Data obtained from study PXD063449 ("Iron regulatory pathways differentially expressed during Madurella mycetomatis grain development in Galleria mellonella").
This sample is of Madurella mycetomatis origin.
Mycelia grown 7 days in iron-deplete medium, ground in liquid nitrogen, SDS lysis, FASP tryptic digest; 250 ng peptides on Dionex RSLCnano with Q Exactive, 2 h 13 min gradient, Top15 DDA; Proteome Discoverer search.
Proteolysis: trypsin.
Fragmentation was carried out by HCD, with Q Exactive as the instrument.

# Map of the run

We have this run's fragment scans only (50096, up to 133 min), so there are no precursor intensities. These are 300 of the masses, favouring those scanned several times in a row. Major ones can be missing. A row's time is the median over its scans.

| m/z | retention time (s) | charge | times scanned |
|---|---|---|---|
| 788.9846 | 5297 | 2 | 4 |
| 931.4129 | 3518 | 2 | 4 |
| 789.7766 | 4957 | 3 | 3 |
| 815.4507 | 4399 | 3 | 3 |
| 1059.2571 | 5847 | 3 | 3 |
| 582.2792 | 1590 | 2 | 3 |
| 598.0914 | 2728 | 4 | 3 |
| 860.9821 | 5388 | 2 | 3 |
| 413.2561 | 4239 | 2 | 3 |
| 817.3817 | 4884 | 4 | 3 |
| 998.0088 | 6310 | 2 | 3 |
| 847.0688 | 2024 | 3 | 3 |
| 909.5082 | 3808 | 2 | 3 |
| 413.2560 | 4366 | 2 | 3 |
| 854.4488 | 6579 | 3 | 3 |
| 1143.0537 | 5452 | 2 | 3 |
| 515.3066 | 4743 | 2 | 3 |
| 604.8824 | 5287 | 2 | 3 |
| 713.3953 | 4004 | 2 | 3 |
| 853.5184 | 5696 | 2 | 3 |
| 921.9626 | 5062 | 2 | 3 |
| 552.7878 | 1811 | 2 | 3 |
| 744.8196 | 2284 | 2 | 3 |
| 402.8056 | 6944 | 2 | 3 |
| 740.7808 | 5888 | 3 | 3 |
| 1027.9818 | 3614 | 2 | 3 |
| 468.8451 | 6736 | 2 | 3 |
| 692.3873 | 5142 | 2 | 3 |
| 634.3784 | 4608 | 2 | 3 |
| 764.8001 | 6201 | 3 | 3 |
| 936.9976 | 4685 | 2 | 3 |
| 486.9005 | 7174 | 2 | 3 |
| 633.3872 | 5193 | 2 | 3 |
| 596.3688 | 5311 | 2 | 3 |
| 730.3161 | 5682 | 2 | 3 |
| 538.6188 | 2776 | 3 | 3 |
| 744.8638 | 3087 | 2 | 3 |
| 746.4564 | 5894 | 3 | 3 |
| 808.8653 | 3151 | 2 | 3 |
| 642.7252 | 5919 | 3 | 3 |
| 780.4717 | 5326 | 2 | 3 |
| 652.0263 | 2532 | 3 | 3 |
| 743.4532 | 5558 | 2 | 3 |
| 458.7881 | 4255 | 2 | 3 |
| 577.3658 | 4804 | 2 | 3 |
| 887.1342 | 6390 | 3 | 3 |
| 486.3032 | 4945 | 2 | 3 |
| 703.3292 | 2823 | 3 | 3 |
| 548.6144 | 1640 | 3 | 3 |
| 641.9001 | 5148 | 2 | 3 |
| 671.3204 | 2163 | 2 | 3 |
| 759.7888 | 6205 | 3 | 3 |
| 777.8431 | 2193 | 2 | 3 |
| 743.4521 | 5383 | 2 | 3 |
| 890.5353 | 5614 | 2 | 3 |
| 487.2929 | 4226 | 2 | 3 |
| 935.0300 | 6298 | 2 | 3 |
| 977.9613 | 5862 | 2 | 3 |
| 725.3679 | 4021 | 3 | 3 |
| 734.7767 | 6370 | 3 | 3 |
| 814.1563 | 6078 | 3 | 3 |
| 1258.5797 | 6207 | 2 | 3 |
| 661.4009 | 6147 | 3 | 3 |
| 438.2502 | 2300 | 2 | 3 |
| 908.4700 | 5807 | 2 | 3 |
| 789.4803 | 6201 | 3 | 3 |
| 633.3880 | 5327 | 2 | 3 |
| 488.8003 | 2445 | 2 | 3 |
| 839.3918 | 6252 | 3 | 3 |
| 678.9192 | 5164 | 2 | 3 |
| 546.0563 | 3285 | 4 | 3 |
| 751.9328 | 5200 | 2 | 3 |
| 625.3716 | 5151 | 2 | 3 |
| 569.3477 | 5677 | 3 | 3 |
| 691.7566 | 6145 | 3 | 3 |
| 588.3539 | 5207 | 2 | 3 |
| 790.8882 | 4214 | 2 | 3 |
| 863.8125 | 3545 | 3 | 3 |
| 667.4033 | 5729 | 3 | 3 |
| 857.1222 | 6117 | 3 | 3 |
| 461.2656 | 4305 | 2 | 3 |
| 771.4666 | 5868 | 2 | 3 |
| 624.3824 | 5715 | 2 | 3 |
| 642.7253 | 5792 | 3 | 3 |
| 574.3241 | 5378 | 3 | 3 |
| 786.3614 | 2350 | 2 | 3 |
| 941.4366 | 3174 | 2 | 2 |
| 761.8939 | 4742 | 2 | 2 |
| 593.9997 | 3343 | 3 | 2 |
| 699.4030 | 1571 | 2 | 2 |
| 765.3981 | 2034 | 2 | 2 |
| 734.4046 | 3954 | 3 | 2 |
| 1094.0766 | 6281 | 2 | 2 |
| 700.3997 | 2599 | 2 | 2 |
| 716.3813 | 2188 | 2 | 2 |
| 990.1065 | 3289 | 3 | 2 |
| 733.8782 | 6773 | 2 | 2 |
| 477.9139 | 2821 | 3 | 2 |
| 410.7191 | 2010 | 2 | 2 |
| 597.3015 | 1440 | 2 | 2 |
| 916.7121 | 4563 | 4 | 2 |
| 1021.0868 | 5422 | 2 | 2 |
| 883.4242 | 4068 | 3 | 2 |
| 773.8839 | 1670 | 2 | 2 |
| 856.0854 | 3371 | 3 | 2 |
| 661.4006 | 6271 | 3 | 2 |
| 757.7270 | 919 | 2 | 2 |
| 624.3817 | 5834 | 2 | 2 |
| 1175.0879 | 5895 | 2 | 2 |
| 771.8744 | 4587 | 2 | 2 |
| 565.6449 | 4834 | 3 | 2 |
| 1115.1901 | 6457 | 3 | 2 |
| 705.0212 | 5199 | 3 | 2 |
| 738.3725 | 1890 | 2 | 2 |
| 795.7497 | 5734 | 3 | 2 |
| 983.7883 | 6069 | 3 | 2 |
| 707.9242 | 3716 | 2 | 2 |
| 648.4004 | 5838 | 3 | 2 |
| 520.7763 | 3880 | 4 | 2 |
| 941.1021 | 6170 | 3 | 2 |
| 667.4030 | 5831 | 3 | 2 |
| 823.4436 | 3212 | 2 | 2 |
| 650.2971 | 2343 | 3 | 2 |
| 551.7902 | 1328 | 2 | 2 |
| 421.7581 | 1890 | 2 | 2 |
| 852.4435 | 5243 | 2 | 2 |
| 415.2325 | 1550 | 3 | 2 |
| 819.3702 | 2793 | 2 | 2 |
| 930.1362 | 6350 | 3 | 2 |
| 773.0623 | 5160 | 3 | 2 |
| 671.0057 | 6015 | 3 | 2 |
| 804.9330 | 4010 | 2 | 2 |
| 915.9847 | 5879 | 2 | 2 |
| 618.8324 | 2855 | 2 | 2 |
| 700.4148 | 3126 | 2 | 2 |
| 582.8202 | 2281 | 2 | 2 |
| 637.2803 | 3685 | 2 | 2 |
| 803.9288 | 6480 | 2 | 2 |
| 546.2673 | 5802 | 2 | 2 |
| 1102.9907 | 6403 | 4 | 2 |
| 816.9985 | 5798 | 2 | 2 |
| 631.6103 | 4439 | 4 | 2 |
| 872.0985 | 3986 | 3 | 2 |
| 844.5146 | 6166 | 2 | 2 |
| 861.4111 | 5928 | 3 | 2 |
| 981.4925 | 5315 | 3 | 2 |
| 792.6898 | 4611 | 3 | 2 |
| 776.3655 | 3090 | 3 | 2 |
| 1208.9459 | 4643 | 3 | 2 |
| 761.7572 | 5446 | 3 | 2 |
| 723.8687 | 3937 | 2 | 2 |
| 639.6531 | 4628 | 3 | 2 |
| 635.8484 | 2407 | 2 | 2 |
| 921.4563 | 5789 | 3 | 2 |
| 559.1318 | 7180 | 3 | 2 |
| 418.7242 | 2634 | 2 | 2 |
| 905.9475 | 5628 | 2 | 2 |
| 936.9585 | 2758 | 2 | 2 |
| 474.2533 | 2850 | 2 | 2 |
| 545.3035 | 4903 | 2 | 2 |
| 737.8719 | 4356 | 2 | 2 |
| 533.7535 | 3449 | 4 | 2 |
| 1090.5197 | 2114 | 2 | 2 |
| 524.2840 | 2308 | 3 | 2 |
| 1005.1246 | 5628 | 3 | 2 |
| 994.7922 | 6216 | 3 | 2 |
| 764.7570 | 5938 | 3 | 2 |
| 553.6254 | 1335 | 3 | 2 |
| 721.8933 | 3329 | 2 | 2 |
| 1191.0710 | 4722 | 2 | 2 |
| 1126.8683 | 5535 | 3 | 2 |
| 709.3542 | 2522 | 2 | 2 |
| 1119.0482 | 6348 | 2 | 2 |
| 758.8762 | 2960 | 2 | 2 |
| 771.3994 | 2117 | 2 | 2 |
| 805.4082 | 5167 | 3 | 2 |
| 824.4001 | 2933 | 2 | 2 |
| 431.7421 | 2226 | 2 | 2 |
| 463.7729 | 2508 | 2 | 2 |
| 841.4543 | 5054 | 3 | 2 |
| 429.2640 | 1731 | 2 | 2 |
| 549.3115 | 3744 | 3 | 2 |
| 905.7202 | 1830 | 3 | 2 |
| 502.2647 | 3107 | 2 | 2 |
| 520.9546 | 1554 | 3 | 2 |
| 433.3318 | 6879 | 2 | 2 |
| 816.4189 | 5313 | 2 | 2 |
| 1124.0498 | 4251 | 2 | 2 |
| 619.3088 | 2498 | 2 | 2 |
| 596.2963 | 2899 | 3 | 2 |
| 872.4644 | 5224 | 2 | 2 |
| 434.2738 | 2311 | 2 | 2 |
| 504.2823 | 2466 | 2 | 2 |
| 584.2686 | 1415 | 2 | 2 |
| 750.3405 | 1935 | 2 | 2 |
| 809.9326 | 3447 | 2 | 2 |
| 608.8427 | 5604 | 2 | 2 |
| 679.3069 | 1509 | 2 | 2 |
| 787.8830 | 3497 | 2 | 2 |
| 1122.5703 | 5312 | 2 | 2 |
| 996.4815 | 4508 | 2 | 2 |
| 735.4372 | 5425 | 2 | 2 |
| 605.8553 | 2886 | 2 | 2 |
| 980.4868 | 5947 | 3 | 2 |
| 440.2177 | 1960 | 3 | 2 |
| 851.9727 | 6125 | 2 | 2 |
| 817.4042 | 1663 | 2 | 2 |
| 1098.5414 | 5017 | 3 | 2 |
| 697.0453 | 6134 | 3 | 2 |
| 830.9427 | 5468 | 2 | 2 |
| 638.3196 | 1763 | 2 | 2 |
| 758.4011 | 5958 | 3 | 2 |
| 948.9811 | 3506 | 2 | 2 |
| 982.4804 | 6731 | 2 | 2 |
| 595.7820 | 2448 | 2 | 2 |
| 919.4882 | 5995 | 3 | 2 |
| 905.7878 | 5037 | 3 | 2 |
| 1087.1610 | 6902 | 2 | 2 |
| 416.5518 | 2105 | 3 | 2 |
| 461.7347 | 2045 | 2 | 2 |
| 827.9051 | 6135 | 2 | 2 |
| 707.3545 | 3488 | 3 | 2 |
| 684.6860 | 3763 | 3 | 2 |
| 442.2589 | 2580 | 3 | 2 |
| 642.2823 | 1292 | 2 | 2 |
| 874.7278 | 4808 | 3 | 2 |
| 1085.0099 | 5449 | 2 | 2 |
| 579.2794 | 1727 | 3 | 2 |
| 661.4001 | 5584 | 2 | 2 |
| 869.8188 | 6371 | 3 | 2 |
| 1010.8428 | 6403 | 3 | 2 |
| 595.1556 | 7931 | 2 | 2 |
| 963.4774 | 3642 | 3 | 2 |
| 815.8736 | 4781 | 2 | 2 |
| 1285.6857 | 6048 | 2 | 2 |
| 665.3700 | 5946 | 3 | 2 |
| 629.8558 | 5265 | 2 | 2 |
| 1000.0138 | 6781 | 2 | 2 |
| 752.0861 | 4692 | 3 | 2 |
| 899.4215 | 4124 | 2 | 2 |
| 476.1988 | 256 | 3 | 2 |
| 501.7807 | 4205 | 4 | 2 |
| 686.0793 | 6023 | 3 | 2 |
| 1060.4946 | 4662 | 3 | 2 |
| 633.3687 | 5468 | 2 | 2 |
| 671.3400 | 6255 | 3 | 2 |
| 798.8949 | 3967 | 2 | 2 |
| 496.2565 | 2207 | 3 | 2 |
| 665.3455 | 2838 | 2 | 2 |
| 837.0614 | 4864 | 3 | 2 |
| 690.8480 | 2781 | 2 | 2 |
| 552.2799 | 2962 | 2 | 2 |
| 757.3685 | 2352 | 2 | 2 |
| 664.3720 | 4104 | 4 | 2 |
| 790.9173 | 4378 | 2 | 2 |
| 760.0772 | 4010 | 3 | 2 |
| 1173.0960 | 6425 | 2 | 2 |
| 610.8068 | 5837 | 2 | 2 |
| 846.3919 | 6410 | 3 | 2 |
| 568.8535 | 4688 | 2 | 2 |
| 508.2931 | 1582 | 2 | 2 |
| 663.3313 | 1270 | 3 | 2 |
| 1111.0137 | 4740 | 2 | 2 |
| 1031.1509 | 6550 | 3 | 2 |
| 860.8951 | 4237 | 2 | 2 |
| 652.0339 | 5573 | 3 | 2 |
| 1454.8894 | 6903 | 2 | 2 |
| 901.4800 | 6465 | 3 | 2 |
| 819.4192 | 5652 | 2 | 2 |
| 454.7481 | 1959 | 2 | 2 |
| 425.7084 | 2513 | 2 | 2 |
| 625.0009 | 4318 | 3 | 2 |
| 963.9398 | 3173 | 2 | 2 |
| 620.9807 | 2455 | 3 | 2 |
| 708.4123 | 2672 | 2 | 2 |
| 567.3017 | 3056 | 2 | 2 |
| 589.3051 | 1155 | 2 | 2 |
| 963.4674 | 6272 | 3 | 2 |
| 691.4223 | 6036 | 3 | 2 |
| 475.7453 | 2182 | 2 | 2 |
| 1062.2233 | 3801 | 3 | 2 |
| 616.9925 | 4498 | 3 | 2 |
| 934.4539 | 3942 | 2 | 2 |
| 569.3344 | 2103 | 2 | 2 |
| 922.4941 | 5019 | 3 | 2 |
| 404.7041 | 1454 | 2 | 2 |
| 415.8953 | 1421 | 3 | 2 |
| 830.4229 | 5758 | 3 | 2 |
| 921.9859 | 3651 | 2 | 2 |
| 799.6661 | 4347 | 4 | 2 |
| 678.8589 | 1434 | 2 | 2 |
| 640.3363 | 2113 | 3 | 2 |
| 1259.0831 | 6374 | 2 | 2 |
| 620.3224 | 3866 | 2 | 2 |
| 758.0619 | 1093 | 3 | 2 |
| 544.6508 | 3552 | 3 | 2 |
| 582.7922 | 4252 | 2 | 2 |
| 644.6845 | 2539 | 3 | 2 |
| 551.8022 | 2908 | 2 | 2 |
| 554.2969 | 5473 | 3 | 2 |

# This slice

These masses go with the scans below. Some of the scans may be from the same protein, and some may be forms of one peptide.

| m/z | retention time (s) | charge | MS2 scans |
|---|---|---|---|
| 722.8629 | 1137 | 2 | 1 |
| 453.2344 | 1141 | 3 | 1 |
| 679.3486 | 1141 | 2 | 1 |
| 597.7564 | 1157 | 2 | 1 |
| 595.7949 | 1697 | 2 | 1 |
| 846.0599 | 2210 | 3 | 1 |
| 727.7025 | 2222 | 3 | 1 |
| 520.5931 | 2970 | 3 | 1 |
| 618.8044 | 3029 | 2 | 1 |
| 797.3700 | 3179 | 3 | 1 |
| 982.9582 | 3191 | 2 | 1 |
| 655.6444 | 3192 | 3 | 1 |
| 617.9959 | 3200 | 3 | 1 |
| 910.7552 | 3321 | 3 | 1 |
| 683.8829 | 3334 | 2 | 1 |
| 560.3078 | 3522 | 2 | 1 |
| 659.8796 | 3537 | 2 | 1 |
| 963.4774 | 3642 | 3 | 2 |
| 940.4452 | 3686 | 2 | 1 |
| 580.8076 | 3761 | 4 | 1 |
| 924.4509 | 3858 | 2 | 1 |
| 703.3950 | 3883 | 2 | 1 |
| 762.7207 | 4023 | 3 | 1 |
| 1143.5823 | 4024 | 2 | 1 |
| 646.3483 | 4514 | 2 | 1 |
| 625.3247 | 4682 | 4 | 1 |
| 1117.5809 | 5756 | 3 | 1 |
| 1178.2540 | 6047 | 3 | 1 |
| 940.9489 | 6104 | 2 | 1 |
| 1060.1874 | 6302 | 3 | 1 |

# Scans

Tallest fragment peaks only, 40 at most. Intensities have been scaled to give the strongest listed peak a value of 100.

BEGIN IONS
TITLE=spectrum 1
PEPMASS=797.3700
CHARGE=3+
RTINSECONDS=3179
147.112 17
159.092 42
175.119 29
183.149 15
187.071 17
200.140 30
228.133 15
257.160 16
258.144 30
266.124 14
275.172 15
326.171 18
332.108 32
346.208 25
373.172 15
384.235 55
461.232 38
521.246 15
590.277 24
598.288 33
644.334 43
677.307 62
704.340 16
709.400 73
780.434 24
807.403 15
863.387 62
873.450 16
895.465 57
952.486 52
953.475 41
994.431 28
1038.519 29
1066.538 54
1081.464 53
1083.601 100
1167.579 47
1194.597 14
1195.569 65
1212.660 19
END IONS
Hits:
1) NLRPLDADGNEISMWSEDAQK selected as M+1 [probable, 90%]
Source protein: 28 kDa heat- and acid-stable phosphoprotein (MMYC01_201331, A0A175WEY1)
Matched peaks: {"147.112": "y1", "159.092": "Imm-W", "187.071": "internal-DA", "200.140": "a2", "228.133": "b2", "257.160": "y2-H2O", "258.144": "y2-NH3", "275.172": "y2", "326.171": "internal-PLD", "332.108": "internal-SED", "346.208": "y3", "384.235": "b3", "461.232": "y4", "590.277": "y5", "598.288": "b11(2+)", "677.307": "y6", "709.400": "b6", "780.434": "b7", "863.387": "y7", "895.465": "b8", "952.486": "b9", "994.431": "y8", "1066.538": "b10", "1081.464": "y9", "1167.579": "a11", "1195.569": "b11"}

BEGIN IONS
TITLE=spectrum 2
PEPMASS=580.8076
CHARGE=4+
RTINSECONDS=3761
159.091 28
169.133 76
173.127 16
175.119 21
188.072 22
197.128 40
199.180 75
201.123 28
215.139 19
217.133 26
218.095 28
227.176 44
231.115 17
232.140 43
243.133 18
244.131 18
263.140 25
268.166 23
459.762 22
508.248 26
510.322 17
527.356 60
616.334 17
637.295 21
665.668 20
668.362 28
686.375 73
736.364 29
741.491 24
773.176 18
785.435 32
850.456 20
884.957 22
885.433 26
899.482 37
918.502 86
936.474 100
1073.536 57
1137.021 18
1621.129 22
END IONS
Hits:
1) ILEPVLGWTTHHSIVEFEGR [probable, 90%]
Source protein: Xylosidase/arabinosidase (MMYC01_204022, A0A175W794)
Matched peaks: {"159.091": "Imm-W", "175.119": "y1", "199.180": "a2", "227.176": "b2", "232.140": "y2", "508.248": "y4", "637.295": "y5", "736.364": "y6", "936.474": "y8", "1073.536": "y9"}

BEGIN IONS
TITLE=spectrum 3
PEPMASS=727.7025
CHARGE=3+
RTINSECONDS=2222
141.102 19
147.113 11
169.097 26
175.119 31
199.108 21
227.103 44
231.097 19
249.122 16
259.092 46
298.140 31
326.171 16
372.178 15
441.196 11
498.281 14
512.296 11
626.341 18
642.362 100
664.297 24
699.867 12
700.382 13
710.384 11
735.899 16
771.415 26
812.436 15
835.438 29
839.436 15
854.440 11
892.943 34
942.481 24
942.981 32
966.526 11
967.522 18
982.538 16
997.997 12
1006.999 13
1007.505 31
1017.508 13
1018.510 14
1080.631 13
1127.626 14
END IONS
Hits:
1) APEVDEAADGVQGLSVGAPSRR [probable, 90%]
Source protein: 28 kDa heat- and acid-stable phosphoprotein (MMYC01_201331, A0A175WEY1)
Matched peaks: {"141.102": "a2", "169.097": "b2", "175.119": "y1", "199.108": "internal-PE-CO", "227.103": "internal-PE", "298.140": "b3", "326.171": "internal-PEV", "441.196": "internal-PEVD", "498.281": "y4-NH3", "626.341": "y6-NH3", "642.362": "y13(2+)", "812.436": "y8-NH3", "835.438": "y17(2+)", "892.943": "y18(2+)", "942.481": "y19(2+)", "942.981": "y19(2+) M+1", "982.538": "y10-NH3", "997.997": "y20-H2O(2+)", "1006.999": "y20(2+)", "1007.505": "y20(2+) M+1", "1127.626": "y11"}

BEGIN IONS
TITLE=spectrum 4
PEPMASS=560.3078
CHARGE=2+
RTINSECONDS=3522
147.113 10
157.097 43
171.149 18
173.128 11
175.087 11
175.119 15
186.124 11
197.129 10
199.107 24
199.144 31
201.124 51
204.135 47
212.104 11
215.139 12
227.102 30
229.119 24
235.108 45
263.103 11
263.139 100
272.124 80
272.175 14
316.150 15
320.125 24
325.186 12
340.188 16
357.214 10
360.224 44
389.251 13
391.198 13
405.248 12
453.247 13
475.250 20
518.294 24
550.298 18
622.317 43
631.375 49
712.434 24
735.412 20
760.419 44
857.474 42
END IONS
Hits: no reliable match

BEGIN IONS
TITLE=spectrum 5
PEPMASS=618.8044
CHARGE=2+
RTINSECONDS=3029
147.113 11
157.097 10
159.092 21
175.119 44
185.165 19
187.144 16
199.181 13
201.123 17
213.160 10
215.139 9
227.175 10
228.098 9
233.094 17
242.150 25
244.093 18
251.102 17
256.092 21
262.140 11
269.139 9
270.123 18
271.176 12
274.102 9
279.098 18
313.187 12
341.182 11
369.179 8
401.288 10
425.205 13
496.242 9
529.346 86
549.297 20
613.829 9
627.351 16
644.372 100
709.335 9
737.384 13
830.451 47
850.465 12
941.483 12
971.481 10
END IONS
Hits: unassigned

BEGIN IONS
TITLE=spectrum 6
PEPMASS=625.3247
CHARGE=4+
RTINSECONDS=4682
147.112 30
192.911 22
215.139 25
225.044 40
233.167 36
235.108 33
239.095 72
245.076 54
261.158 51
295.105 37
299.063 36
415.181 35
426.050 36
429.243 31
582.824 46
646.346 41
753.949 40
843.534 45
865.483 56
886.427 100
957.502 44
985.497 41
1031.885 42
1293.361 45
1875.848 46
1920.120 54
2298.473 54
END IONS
Hits: no peptide assigned

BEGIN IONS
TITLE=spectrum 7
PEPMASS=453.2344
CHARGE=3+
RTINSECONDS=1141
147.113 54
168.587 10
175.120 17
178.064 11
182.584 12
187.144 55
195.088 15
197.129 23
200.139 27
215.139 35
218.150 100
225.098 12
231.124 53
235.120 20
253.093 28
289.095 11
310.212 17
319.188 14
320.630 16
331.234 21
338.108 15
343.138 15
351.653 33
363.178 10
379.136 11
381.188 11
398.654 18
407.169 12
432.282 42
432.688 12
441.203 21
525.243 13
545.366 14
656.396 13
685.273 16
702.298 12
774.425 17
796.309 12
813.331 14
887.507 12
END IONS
Hits:
1) KDHGSC(+57.02)QITIAK [confident, 99%]
Source protein: 40S ribosomal protein S21 (MMYC01_203377, A0A175WAL2)
Matched peaks: {"147.113": "y1", "182.584": "b3-NH3(2+)", "187.144": "internal-IT-CO", "195.088": "internal-HG", "197.129": "internal-IT-H2O", "200.139": "y2-H2O", "215.139": "internal-IT", "218.150": "y2", "225.098": "internal-DH-CO", "253.093": "internal-DH", "289.095": "internal-C(+57.02)Q", "331.234": "y3", "343.138": "b6(2+)", "363.178": "b3-H2O", "381.188": "b3", "398.654": "b7-NH3(2+)", "407.169": "b7(2+)", "432.282": "y4", "525.243": "b5", "545.366": "y5", "656.396": "y6-NH3", "685.273": "b6", "796.309": "b7-NH3", "813.331": "b7"}

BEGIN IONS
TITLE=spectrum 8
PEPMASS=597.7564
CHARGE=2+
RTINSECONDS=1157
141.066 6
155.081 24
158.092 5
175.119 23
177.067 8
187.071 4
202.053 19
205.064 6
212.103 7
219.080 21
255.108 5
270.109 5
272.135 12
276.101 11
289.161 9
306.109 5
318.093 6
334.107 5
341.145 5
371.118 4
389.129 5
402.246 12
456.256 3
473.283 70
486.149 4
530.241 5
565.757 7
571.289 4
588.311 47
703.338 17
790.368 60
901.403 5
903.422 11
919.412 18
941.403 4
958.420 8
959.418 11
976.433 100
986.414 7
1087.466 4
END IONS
Hits:
1) AM(+15.99)GESDDALNR [confident, 99%]
Source protein: 40S ribosomal protein S21 (MMYC01_203377, A0A175WAL2)
Matched peaks: {"155.081": "b2-CH4SO", "158.092": "y1-NH3", "175.119": "y1", "177.067": "internal-M(+15.99)G-CO", "187.071": "internal-GE", "205.064": "internal-M(+15.99)G", "212.103": "b3-CH4SO", "219.080": "b2", "272.135": "y2-NH3", "276.101": "b3", "289.161": "y2", "318.093": "internal-SDD", "334.107": "internal-M(+15.99)GE", "341.145": "b4-CH4SO", "389.129": "internal-GESD", "402.246": "y3", "456.256": "y4-NH3", "473.283": "y4", "565.757": "prec-CH4SO(2+)", "571.289": "y5-NH3", "588.311": "y5", "703.338": "y6", "790.368": "y7", "901.403": "y8-H2O", "919.412": "y8", "958.420": "y9-H2O", "976.433": "y9"}

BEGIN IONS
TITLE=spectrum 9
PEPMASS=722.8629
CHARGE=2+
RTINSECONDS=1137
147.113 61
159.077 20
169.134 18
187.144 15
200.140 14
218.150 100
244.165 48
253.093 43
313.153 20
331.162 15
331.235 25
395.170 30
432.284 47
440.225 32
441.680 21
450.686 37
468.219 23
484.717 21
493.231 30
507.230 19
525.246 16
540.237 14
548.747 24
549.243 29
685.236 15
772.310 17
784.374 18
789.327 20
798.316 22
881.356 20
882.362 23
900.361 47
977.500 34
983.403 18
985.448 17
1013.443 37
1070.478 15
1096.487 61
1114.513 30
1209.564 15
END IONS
Compared with scan 7, the neutral mass is about 87.03 Da heavier. Shared peaks include that scan's y1, y2, y3 and y4. Moved by the same mass, divided by the ion's charge: that scan's b3 to 468.219 (b4 here), b6 to 772.310 (b7 here), b7 to 900.361 (b8 here), b7(2+) to 450.686 (b8(2+) here).
Hits:
1) SKDHGSC(+57.02)QITIAK [confident, 99%]
Source protein: 40S ribosomal protein S21 (MMYC01_203377, A0A175WAL2)
Matched peaks: {"147.113": "y1", "200.140": "y2-H2O", "218.150": "y2", "253.093": "internal-DH", "313.153": "b3-H2O", "331.162": "b3", "331.235": "y3", "432.284": "y4", "440.225": "a4", "441.680": "b8-H2O(2+)", "450.686": "b8(2+)", "468.219": "b4", "507.230": "b9(2+)", "525.246": "b5", "548.747": "b10-H2O(2+)", "549.243": "b10-NH3(2+)", "772.310": "b7", "882.362": "b8-H2O", "900.361": "b8", "977.500": "y9", "985.448": "a9", "1013.443": "b9", "1096.487": "b10-H2O", "1114.513": "b10", "1209.564": "b11-H2O"}

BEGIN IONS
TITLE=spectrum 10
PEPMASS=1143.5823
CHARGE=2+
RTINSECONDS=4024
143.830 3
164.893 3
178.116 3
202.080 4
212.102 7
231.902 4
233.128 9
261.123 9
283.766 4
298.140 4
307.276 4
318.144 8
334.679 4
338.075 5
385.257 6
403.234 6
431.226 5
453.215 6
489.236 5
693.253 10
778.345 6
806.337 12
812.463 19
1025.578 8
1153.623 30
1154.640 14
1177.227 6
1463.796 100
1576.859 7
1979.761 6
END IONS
Hits:
1) DNYGPYLPNVGAVNPTTGAPIR [probable, 90%]
Source protein: Ornithine aminotransferase (MMYC01_204308, A0A175W6C1)
Matched peaks: {"202.080": "a2", "212.102": "internal-PN", "233.128": "internal-PY-CO", "261.123": "internal-PY", "318.144": "internal-YGP", "385.257": "y3", "431.226": "internal-GPYL", "693.253": "b6-NH3", "806.337": "b7-NH3", "812.463": "y8", "1025.578": "y10", "1153.623": "y12", "1463.796": "y15", "1576.859": "y16"}

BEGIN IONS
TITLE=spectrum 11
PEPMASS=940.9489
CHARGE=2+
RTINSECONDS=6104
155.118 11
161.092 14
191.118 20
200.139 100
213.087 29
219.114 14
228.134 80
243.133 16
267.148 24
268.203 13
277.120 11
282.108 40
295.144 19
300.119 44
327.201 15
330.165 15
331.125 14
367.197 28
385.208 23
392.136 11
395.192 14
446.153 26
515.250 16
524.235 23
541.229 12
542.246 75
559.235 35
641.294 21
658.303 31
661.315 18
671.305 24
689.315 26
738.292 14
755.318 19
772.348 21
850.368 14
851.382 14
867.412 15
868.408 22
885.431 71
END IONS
Hits:
1) NIVDTDNIPDSLEFFAA [probable, 90%]
Source protein: coproporphyrinogen oxidase (MMYC01_202131, A0A175WB19)
Matched peaks: {"161.092": "y2", "200.139": "a2", "228.134": "b2", "282.108": "internal-PDS-H2O", "300.119": "internal-PDS", "327.201": "b3", "330.165": "internal-SLE", "331.125": "internal-TDN", "446.153": "internal-DTDN", "542.246": "internal-PDSLE", "658.303": "b6", "689.315": "internal-PDSLEF", "755.318": "b7-NH3", "772.348": "b7", "867.412": "b8-H2O", "868.408": "b8-NH3", "885.431": "b8"}

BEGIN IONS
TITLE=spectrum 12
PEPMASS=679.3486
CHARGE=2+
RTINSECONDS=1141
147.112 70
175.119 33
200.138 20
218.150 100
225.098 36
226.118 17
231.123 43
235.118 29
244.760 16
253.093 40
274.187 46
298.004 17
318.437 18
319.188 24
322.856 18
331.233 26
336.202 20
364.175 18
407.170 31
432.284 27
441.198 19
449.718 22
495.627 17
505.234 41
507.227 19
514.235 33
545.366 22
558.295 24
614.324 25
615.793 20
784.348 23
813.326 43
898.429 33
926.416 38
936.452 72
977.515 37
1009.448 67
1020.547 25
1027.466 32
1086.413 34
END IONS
The same neutral mass as scan 7, in a different charge state and at about the same time. Shared peaks include that scan's b7, b7(2+), y1, y2, y3, y4 and y5.
Hits:
1) KDHGSC(+57.02)QITIAK [confident, 99%]
Source protein: 40S ribosomal protein S21 (MMYC01_203377, A0A175WAL2)
Matched peaks: {"147.112": "y1", "200.138": "y2-H2O", "218.150": "y2", "225.098": "internal-DH-CO", "226.118": "b2-H2O", "253.093": "internal-DH", "331.233": "y3", "407.170": "b7(2+)", "432.284": "y4", "505.234": "b9-H2O(2+)", "507.227": "b5-H2O", "514.235": "b9(2+)", "545.366": "y5", "813.326": "b7", "926.416": "b8", "977.515": "y9", "1009.448": "b9-H2O", "1027.466": "b9"}

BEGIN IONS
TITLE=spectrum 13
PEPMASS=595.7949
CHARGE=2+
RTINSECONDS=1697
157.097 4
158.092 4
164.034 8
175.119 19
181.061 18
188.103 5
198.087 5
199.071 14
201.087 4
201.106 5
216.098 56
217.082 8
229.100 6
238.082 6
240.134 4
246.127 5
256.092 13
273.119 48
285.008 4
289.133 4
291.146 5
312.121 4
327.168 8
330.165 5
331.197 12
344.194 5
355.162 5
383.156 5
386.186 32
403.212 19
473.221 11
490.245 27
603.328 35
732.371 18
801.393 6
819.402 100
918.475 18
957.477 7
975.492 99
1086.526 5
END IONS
Hits:
1) SQGVSELSPMR [confident, 99%]
Source protein: coproporphyrinogen oxidase (MMYC01_202131, A0A175WB19)
Matched peaks: {"157.097": "internal-GV", "158.092": "y1-NH3", "175.119": "y1", "188.103": "a2", "198.087": "b2-H2O", "199.071": "b2-NH3", "201.106": "internal-PM-CO", "216.098": "b2", "217.082": "internal-SE", "229.100": "internal-PM", "256.092": "b3-NH3", "273.119": "b3", "289.133": "y2-NH3", "330.165": "internal-SEL", "355.162": "b4-NH3", "386.186": "y3-NH3", "403.212": "y3", "473.221": "y4-NH3", "490.245": "y4", "603.328": "y5", "732.371": "y6", "801.393": "y7-H2O", "819.402": "y7", "918.475": "y8", "957.477": "y9-H2O", "975.492": "y9", "1086.526": "y10-NH3"}

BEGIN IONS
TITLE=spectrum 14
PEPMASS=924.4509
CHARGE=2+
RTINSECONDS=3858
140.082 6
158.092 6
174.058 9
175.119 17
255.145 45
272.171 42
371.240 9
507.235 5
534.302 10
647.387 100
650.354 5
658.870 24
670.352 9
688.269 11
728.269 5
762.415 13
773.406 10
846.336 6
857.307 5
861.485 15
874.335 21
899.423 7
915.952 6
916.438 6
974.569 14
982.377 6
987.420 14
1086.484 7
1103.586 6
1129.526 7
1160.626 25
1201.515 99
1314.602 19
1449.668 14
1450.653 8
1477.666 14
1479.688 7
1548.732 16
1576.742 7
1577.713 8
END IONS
Hits:
1) (+42.01)-MENDRGEIVDLYVPR [confident, 99%]
Source protein: 40S ribosomal protein S21 (MMYC01_203377, A0A175WAL2)
Matched peaks: {"158.092": "y1-NH3", "174.058": "b1", "175.119": "y1", "255.145": "y2-NH3", "272.171": "y2", "371.240": "y3", "534.302": "y4", "647.387": "y5", "650.354": "y11-NH3(2+)", "658.870": "y11(2+)", "688.269": "b5", "728.269": "b6-NH3", "762.415": "y6", "773.406": "y13(2+)", "846.336": "a7", "857.307": "b7-NH3", "861.485": "y7", "874.335": "b7", "974.569": "y8", "987.420": "b8", "1086.484": "b9", "1160.626": "y10", "1201.515": "b10", "1314.602": "b11", "1449.668": "a12", "1477.666": "b12", "1548.732": "a13", "1576.742": "b13"}

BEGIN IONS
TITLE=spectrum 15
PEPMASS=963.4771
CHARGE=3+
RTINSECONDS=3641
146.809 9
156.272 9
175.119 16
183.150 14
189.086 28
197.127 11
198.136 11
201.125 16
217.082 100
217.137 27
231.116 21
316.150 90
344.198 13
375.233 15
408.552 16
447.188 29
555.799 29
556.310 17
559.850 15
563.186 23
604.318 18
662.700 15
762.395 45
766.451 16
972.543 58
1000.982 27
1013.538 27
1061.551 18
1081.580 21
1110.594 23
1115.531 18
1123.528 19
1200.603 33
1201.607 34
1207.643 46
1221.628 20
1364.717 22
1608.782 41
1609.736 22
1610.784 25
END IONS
Hits:
1) SEVMLVVEPGTHGSTYGGNPLGC(+57.02)AVSIR selected as M+1 [probable, 90%]
Source protein: Ornithine aminotransferase (MMYC01_204308, A0A175W6C1)
Matched peaks: {"175.119": "y1", "189.086": "a2", "201.125": "internal-SI", "217.082": "b2", "231.116": "internal-VM", "316.150": "b3", "344.198": "internal-VML", "375.233": "y3", "447.188": "b4", "762.395": "y7", "972.543": "y9", "1000.982": "y20(2+)", "1200.603": "y12", "1201.607": "y12 M+1", "1608.782": "y16"}

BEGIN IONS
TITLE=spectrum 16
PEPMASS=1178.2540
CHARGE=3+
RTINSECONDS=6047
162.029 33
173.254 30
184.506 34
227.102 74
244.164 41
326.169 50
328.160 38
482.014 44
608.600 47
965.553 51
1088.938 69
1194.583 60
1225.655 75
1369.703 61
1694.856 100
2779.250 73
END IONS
Hits:
1) TYPSETTLFEVAQQIEPEVGSPITSFSTTFPK selected as M+1 [possible, 60%]
2) another sequence or form [possible, 40%]
Source protein: UBX domain-containing protein 1 (MMYC01_201114, A0A175WDT9), if the peptide is right
Matched peaks: {"244.164": "y2", "326.169": "internal-PEV", "328.160": "internal-AQQ", "1225.655": "y11", "1369.703": "y13", "1694.856": "y16"}

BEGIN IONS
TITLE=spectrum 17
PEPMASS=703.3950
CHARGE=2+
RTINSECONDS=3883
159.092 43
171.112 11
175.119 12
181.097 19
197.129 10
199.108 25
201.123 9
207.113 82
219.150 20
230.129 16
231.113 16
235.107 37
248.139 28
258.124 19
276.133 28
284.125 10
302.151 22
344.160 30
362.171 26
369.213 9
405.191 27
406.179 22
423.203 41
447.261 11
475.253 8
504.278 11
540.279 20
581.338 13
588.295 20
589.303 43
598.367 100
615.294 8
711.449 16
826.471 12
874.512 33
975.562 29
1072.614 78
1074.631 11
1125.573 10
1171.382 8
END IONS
Hits:
1) SFVPTYIPIVNR [confident, 99%]
Source protein: coproporphyrinogen oxidase (MMYC01_202131, A0A175WB19)
Matched peaks: {"171.112": "internal-PT-CO", "175.119": "y1", "181.097": "internal-PT-H2O", "197.129": "internal-VP", "199.108": "internal-PT", "207.113": "a2", "235.107": "b2", "344.160": "internal-PTY-H2O", "362.171": "internal-PTY", "475.253": "internal-PTYI", "581.338": "y5-NH3", "598.367": "y5", "711.449": "y6", "874.512": "y7", "975.562": "y8", "1072.614": "y9"}

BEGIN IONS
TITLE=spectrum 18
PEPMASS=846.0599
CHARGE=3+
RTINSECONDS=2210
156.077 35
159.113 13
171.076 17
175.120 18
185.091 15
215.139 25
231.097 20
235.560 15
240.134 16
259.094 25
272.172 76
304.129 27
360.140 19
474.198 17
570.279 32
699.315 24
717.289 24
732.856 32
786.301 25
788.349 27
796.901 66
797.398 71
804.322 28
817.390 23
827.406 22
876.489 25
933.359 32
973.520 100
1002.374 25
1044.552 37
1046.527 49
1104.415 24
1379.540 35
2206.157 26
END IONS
Hits:
1) TDHTDFSESTEEIAPLTEEEKK [probable, 90%]
Source protein: UBX domain-containing protein 1 (MMYC01_201114, A0A175WDT9)
Matched peaks: {"360.140": "internal-TEE", "570.279": "internal-PLTEE", "717.289": "b6", "786.301": "b7-H2O", "804.322": "b7", "933.359": "b8", "973.520": "y8", "1002.374": "b9-H2O", "1044.552": "y9", "1379.540": "b12"}

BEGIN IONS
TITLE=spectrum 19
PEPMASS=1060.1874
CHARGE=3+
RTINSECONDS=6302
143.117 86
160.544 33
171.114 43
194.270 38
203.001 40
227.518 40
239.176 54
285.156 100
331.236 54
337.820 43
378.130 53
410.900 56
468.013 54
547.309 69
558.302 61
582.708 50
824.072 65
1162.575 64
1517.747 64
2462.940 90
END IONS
Hits:
1) GIGGIFFDDLDETVSDKENTFAFITDALK [possible, 60%]
2) another sequence or form [possible, 40%]
Source protein: coproporphyrinogen oxidase (MMYC01_202131, A0A175WB19), if the peptide is right
Matched peaks: {"143.117": "a2", "171.114": "b2", "285.156": "b4", "331.236": "y3", "378.130": "internal-FDD", "547.309": "y5"}

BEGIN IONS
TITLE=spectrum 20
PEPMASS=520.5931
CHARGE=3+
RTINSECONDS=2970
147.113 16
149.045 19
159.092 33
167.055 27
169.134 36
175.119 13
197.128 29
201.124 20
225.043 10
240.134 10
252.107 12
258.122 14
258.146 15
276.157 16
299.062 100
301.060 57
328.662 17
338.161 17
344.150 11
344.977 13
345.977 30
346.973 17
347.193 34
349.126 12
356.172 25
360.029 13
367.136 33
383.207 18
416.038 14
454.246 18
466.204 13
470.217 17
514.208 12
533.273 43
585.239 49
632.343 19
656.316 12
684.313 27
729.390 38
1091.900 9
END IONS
Hits:
1) AFHNDVFPVWAEK [confident, 99%]
Source protein: Ornithine aminotransferase (MMYC01_204308, A0A175W6C1)
Matched peaks: {"147.113": "y1", "159.092": "Imm-W", "258.146": "y2-H2O", "276.157": "y2", "338.161": "b3-H2O", "347.193": "y3", "356.172": "b3", "367.136": "internal-HND", "383.207": "internal-PVW", "454.246": "internal-PVWA", "466.204": "internal-HNDV", "470.217": "b4", "514.208": "internal-FHND", "533.273": "y4", "585.239": "b5", "632.343": "y5", "656.316": "a6", "684.313": "b6", "729.390": "y6"}

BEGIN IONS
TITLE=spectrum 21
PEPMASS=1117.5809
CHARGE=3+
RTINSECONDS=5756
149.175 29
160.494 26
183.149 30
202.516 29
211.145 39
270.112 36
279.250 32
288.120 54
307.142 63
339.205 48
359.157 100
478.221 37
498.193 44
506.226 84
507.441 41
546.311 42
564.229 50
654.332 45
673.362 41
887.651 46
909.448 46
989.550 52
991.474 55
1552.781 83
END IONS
Hits:
1) DTAAFIVEPIQGEAGVVVPSDTYLSQVAALC(+57.02)K selected as M+2 [possible, 60%]
2) another sequence or form [possible, 40%]
Source protein: Ornithine aminotransferase (MMYC01_204308, A0A175W6C1), if the peptide is right
Matched peaks: {"183.149": "internal-PI-CO", "211.145": "internal-PI", "270.112": "b3-H2O", "288.120": "b3", "307.142": "y2", "339.205": "internal-PIQ", "359.157": "b4", "506.226": "b5", "564.229": "internal-PSDTY", "989.550": "y9", "1552.781": "y14"}

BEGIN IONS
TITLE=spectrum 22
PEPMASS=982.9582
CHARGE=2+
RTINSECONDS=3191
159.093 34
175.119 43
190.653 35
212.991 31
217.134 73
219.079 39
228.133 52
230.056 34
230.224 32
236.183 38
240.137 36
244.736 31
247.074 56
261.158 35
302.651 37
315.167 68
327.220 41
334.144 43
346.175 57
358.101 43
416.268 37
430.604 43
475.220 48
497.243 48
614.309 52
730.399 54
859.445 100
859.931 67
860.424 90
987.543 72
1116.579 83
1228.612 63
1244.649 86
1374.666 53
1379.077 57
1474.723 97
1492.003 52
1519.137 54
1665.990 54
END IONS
Hits:
1) DMPFTEQEKEWQQIR [confident, 99%]
Source protein: coproporphyrinogen oxidase (MMYC01_202131, A0A175WB19)
Matched peaks: {"159.093": "Imm-W", "175.119": "y1", "219.079": "a2", "247.074": "b2", "346.175": "internal-PFT", "416.268": "y3", "475.220": "internal-PFTE", "614.309": "y9-NH3(2+)", "730.399": "y5", "859.445": "y6", "859.931": "y13(2+)", "987.543": "y7", "1116.579": "y8", "1244.649": "y9", "1474.723": "y11"}

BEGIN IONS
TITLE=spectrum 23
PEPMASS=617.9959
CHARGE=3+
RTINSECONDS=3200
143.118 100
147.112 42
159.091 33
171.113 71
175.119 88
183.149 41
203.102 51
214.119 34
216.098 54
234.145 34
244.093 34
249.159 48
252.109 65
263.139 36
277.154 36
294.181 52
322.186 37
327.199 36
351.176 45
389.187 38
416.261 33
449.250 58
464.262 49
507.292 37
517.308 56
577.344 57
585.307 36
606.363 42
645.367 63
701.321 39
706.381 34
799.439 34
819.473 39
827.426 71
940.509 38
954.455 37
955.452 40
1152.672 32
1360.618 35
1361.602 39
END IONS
Hits:
1) HNVLLIC(+57.02)DEIQTGIAR [confident, 99%]
Source protein: Ornithine aminotransferase (MMYC01_204308, A0A175W6C1)
Matched peaks: {"175.119": "y1", "252.109": "b2", "327.199": "internal-NVL", "351.176": "b3", "416.261": "y4", "464.262": "b4", "517.308": "y5", "577.344": "b5", "645.367": "y6"}

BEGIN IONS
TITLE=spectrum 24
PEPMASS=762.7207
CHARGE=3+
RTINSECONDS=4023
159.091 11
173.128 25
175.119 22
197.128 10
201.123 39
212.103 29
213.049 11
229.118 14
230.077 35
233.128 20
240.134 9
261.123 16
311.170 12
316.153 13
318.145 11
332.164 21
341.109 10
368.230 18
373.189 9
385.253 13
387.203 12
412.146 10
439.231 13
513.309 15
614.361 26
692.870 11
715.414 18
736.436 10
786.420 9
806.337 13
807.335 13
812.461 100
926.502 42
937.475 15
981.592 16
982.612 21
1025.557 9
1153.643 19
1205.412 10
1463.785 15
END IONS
The same neutral mass as scan 10, in a different charge state and at about the same time. Shared peaks include scan 10's y3, y8, y10, y12 and y15.
Hits:
1) DNYGPYLPNVGAVNPTTGAPIR [confident, 99%]
Source protein: Ornithine aminotransferase (MMYC01_204308, A0A175W6C1)
Matched peaks: {"175.119": "y1", "212.103": "internal-PN", "213.049": "b2-NH3", "230.077": "b2", "233.128": "internal-PY-CO", "261.123": "internal-PY", "311.170": "internal-PNV", "318.145": "internal-YGP", "368.230": "y3-NH3", "385.253": "y3", "439.231": "internal-PNVGA", "513.309": "y5", "614.361": "y6", "715.414": "y7", "806.337": "b7-NH3", "812.461": "y8", "926.502": "y9", "1025.557": "y10", "1153.643": "y12", "1463.785": "y15"}

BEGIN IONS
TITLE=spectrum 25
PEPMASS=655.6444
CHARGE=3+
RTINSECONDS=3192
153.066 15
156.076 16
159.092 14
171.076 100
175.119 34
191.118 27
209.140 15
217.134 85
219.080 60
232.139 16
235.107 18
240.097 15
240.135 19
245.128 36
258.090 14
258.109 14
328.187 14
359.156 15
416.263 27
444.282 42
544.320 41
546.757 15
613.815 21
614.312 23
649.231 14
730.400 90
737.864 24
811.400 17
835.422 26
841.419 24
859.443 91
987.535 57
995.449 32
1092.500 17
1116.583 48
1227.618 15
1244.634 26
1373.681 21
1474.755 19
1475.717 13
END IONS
Same neutral mass as scan 22, at another charge and at about the same time. The peaks in common include that scan's y1, y3, y5, y6, y7, y8 and y9.
Hits:
1) DMPFTEQEKEWQQIR [confident, 99%]
Source protein: coproporphyrinogen oxidase (MMYC01_202131, A0A175WB19)
Matched peaks: {"159.092": "Imm-W", "175.119": "y1", "217.134": "internal-PF-CO", "219.080": "a2", "240.097": "internal-EQ-H2O", "245.128": "internal-PF", "258.109": "internal-EQ", "359.156": "internal-TEQ", "416.263": "y3", "544.320": "y4", "613.815": "y9-H2O(2+)", "614.312": "y9-NH3(2+)", "730.400": "y5", "737.864": "y11(2+)", "811.400": "y12(2+)", "841.419": "y6-H2O", "859.443": "y6", "987.535": "y7", "1116.583": "y8", "1227.618": "y9-NH3", "1244.634": "y9", "1373.681": "y10"}

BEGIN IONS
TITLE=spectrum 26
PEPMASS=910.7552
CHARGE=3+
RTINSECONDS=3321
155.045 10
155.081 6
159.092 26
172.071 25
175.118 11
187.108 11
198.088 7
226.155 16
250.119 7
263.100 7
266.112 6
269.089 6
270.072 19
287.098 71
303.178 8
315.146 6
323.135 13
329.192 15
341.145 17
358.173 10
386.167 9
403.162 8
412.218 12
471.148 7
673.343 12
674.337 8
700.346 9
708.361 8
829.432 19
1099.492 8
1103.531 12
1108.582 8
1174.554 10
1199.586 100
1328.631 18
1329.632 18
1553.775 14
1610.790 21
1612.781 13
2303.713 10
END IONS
Hits:
1) GNDVFDSAWQGPKEPSGEGVC(+57.02)ALGPR [probable, 90%]
Source protein: Xylosidase/arabinosidase (MMYC01_204022, A0A175W794)
Matched peaks: {"155.045": "b2-NH3", "155.081": "internal-GP", "159.092": "Imm-W", "172.071": "b2", "175.118": "y1", "226.155": "internal-PK", "263.100": "internal-FD", "269.089": "b3-H2O", "270.072": "b3-NH3", "287.098": "b3", "315.146": "internal-WQ", "329.192": "y3", "358.173": "a4", "386.167": "b4", "412.218": "internal-GPKE", "673.343": "y6", "829.432": "y8", "1199.586": "y12", "1328.631": "y13", "1329.632": "y13 M+1", "1553.775": "y15", "1610.790": "y16"}

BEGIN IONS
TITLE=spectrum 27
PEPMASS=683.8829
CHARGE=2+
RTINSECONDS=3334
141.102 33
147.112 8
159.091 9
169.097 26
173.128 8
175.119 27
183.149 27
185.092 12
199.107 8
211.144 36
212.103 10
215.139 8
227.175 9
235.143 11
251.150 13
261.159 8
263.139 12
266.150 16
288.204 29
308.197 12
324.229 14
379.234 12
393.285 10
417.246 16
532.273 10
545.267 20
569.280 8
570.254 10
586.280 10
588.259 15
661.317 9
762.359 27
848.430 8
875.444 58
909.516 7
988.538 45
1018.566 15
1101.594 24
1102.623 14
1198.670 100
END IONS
Hits:
1) APPLIITEDELR [confident, 99%]
Source protein: Ornithine aminotransferase (MMYC01_204308, A0A175W6C1)
Matched peaks: {"141.102": "a2", "169.097": "b2", "175.119": "y1", "183.149": "internal-PL-CO", "211.144": "internal-PL", "215.139": "internal-IT", "227.175": "internal-LI", "266.150": "b3", "288.204": "y2", "308.197": "internal-PPL", "324.229": "internal-PLI", "379.234": "b4", "417.246": "y3", "532.273": "y4", "661.317": "y5", "762.359": "y6", "875.444": "y7", "988.538": "y8", "1198.670": "y10"}

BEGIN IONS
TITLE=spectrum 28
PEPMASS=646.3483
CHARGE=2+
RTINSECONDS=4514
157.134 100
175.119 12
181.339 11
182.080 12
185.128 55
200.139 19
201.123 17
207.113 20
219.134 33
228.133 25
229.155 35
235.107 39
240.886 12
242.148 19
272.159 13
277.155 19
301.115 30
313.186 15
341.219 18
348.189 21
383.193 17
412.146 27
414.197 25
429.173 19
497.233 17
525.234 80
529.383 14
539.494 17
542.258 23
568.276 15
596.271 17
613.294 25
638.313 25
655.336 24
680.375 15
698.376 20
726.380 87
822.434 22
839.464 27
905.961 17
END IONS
Hits:
1) AIQGENIIYALS [confident, 99%]
Source protein: 40S ribosomal protein S21 (MMYC01_203377, A0A175WAL2)
Matched peaks: {"157.134": "a2", "185.128": "b2", "201.123": "y2-H2O", "219.134": "y2", "272.159": "y3-H2O", "301.115": "internal-GEN", "313.186": "b3", "341.219": "internal-NII", "348.189": "internal-IYA", "414.197": "internal-GENI", "429.173": "internal-QGEN", "596.271": "b6-NH3", "613.294": "b6", "726.380": "b7", "822.434": "b8-NH3", "839.464": "b8"}

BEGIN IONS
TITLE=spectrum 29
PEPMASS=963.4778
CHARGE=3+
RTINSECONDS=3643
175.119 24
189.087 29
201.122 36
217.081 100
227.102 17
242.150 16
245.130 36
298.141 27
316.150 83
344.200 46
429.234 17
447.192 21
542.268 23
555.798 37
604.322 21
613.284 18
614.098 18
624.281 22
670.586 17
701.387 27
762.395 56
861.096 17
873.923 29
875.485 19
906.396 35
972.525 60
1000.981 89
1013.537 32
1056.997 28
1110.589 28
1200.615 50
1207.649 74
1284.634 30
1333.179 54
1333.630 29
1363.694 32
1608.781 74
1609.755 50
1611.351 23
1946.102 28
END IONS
Hits:
1) SEVMLVVEPGTHGSTYGGNPLGC(+57.02)AVSIR selected as M+1 [probable, 90%]
Source protein: Ornithine aminotransferase (MMYC01_204308, A0A175W6C1)
Matched peaks: {"175.119": "y1", "189.087": "a2", "201.122": "internal-SI", "217.081": "b2", "227.102": "internal-EP", "245.130": "internal-ML", "298.141": "b3-H2O", "316.150": "b3", "344.200": "internal-VML", "429.234": "y8-H2O(2+)", "447.192": "b4", "542.268": "b5-H2O", "762.395": "y7", "875.485": "y8", "972.525": "y9", "1000.981": "y20(2+)", "1056.997": "y21-NH3(2+)", "1200.615": "y12", "1363.694": "y13", "1608.781": "y16"}

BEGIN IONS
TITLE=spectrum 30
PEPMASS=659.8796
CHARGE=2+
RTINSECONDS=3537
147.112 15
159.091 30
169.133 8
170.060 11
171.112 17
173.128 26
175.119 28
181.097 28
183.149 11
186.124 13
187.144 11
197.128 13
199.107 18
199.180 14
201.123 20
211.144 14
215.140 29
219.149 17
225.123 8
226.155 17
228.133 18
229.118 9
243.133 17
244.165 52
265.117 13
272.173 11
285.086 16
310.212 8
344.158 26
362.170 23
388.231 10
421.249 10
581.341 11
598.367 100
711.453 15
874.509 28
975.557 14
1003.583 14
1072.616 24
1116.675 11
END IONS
Compared with scan 17, this peptide measures about 87.03 Da lighter. Shared peaks include scan 17's y1, y5, y6, y7, y8 and y9.
Hits:
1) FVPTYIPIVNR [confident, 99%]
Source protein: coproporphyrinogen oxidase (MMYC01_202131, A0A175WB19)
Matched peaks: {"175.119": "y1", "219.149": "a2", "310.212": "internal-PIV", "344.158": "internal-PTY-H2O", "362.170": "internal-PTY", "388.231": "y3", "581.341": "y5-NH3", "598.367": "y5", "711.453": "y6", "874.509": "y7", "975.557": "y8", "1072.616": "y9"}

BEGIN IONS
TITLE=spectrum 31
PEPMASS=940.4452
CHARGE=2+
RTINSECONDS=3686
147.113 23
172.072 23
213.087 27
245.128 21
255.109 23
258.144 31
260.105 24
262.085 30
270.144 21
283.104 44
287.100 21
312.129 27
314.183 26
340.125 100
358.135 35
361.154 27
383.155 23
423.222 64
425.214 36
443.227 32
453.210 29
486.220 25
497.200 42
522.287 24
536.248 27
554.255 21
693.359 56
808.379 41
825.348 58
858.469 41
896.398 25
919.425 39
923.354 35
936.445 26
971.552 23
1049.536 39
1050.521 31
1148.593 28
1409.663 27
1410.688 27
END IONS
Hits:
1) EGGGGITC(+57.02)VLQDGNVFEK [confident, 99%]
Source protein: coproporphyrinogen oxidase (MMYC01_202131, A0A175WB19)
Matched peaks: {"147.113": "y1", "172.072": "internal-GN", "258.144": "y2-H2O", "260.105": "internal-C(+57.02)V", "262.085": "internal-TC(+57.02)", "283.104": "b4-H2O", "287.100": "internal-DGN", "340.125": "b5-H2O", "358.135": "b5", "361.154": "internal-TC(+57.02)V", "423.222": "y3", "453.210": "b6-H2O", "522.287": "y4", "554.255": "b7-H2O", "693.359": "y6", "808.379": "y7", "919.425": "y8-NH3", "936.445": "y8", "1049.536": "y9", "1148.593": "y10", "1409.663": "y12"}

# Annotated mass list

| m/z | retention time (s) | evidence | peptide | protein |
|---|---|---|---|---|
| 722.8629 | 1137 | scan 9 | SKDHGSC(+57.02)QITIAK | 40S ribosomal protein S21 (A0A175WAL2) |
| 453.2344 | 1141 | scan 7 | KDHGSC(+57.02)QITIAK | 40S ribosomal protein S21 (A0A175WAL2) |
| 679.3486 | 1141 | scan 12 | KDHGSC(+57.02)QITIAK | 40S ribosomal protein S21 (A0A175WAL2) |
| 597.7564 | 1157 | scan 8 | AM(+15.99)GESDDALNR | 40S ribosomal protein S21 (A0A175WAL2) |
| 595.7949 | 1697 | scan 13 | SQGVSELSPMR | coproporphyrinogen oxidase (A0A175WB19) |
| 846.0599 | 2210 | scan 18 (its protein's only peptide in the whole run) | TDHTDFSESTEEIAPLTEEEKK | UBX domain-containing protein 1 (A0A175WDT9) (rests on one peptide) |
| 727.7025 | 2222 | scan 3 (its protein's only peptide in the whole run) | APEVDEAADGVQGLSVGAPSRR | 28 kDa heat- and acid-stable phosphoprotein (A0A175WEY1) (rests on one peptide) |
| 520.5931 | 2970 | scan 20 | AFHNDVFPVWAEK | Ornithine aminotransferase (A0A175W6C1) |
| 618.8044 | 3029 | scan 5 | unlabelled | - |
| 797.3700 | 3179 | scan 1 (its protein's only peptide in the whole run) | NLRPLDADGNEISMWSEDAQK selected as M+1 | 28 kDa heat- and acid-stable phosphoprotein (A0A175WEY1) (rests on one peptide) |
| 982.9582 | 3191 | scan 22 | DMPFTEQEKEWQQIR | coproporphyrinogen oxidase (A0A175WB19) |
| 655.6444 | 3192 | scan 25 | DMPFTEQEKEWQQIR | coproporphyrinogen oxidase (A0A175WB19) |
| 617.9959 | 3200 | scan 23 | HNVLLIC(+57.02)DEIQTGIAR | Ornithine aminotransferase (A0A175W6C1) |
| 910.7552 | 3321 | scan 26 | GNDVFDSAWQGPKEPSGEGVC(+57.02)ALGPR | Xylosidase/arabinosidase (A0A175W794) |
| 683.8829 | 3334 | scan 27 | APPLIITEDELR | Ornithine aminotransferase (A0A175W6C1) |
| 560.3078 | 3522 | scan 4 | unlabelled | - |
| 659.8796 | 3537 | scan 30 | FVPTYIPIVNR | coproporphyrinogen oxidase (A0A175WB19) |
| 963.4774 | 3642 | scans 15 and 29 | SEVMLVVEPGTHGSTYGGNPLGC(+57.02)AVSIR selected as M+1 | Ornithine aminotransferase (A0A175W6C1) |
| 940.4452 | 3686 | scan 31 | EGGGGITC(+57.02)VLQDGNVFEK | coproporphyrinogen oxidase (A0A175WB19) |
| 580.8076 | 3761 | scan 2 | ILEPVLGWTTHHSIVEFEGR | Xylosidase/arabinosidase (A0A175W794) |
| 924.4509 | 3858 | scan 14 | (+42.01)-MENDRGEIVDLYVPR | 40S ribosomal protein S21 (A0A175WAL2) |
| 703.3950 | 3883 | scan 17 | SFVPTYIPIVNR | coproporphyrinogen oxidase (A0A175WB19) |
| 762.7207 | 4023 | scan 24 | DNYGPYLPNVGAVNPTTGAPIR | Ornithine aminotransferase (A0A175W6C1) |
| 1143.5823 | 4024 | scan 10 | DNYGPYLPNVGAVNPTTGAPIR | Ornithine aminotransferase (A0A175W6C1) |
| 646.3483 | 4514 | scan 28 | AIQGENIIYALS | 40S ribosomal protein S21 (A0A175WAL2) |
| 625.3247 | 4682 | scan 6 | unlabelled | - |
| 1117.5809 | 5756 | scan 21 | DTAAFIVEPIQGEAGVVVPSDTYLSQVAALC(+57.02)K selected as M+2 (uncertain) | Ornithine aminotransferase (A0A175W6C1), if the peptide is right |
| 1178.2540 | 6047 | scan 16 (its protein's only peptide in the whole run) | TYPSETTLFEVAQQIEPEVGSPITSFSTTFPK selected as M+1 (uncertain) | UBX domain-containing protein 1 (A0A175WDT9), if the peptide is right (rests on one peptide) |
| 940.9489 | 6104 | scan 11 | NIVDTDNIPDSLEFFAA | coproporphyrinogen oxidase (A0A175WB19) |
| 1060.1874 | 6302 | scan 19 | GIGGIFFDDLDETVSDKENTFAFITDALK (uncertain) | coproporphyrinogen oxidase (A0A175WB19), if the peptide is right |

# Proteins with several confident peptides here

- Scans 1 and 3: 2 peptides of 28 kDa heat- and acid-stable phosphoprotein (MMYC01_201331, A0A175WEY1). These scans cover residues 31-51 and 151-172 of its 257 residues.
- Scans 2 and 26: 2 peptides of Xylosidase/arabinosidase (MMYC01_204022, A0A175W794). These scans cover residues 142-167 and 248-267 of its 306 residues.
- Scans 7, 8, 9, 12, 14 and 28: 5 peptides of 40S ribosomal protein S21 (MMYC01_203377, A0A175WAL2). These scans cover residues 1-15, 26-38, 45-56 and 61-71 of its 87 residues.
- Scans 10, 15, 20, 23, 24, 27 and 29: 5 peptides of Ornithine aminotransferase (MMYC01_204308, A0A175W6C1). These scans cover residues 101-113, 182-203, 253-268, 305-332 and 414-425 of its 447 residues. Scan 21 may belong here too.
- Scans 11, 13, 17, 22, 25, 30 and 31: 6 peptides of coproporphyrinogen oxidase (MMYC01_202131, A0A175WB19). These scans cover residues 85-95, 130-147, 173-189, 311-322 and 325-339 of its 404 residues. Scan 19 may belong here too.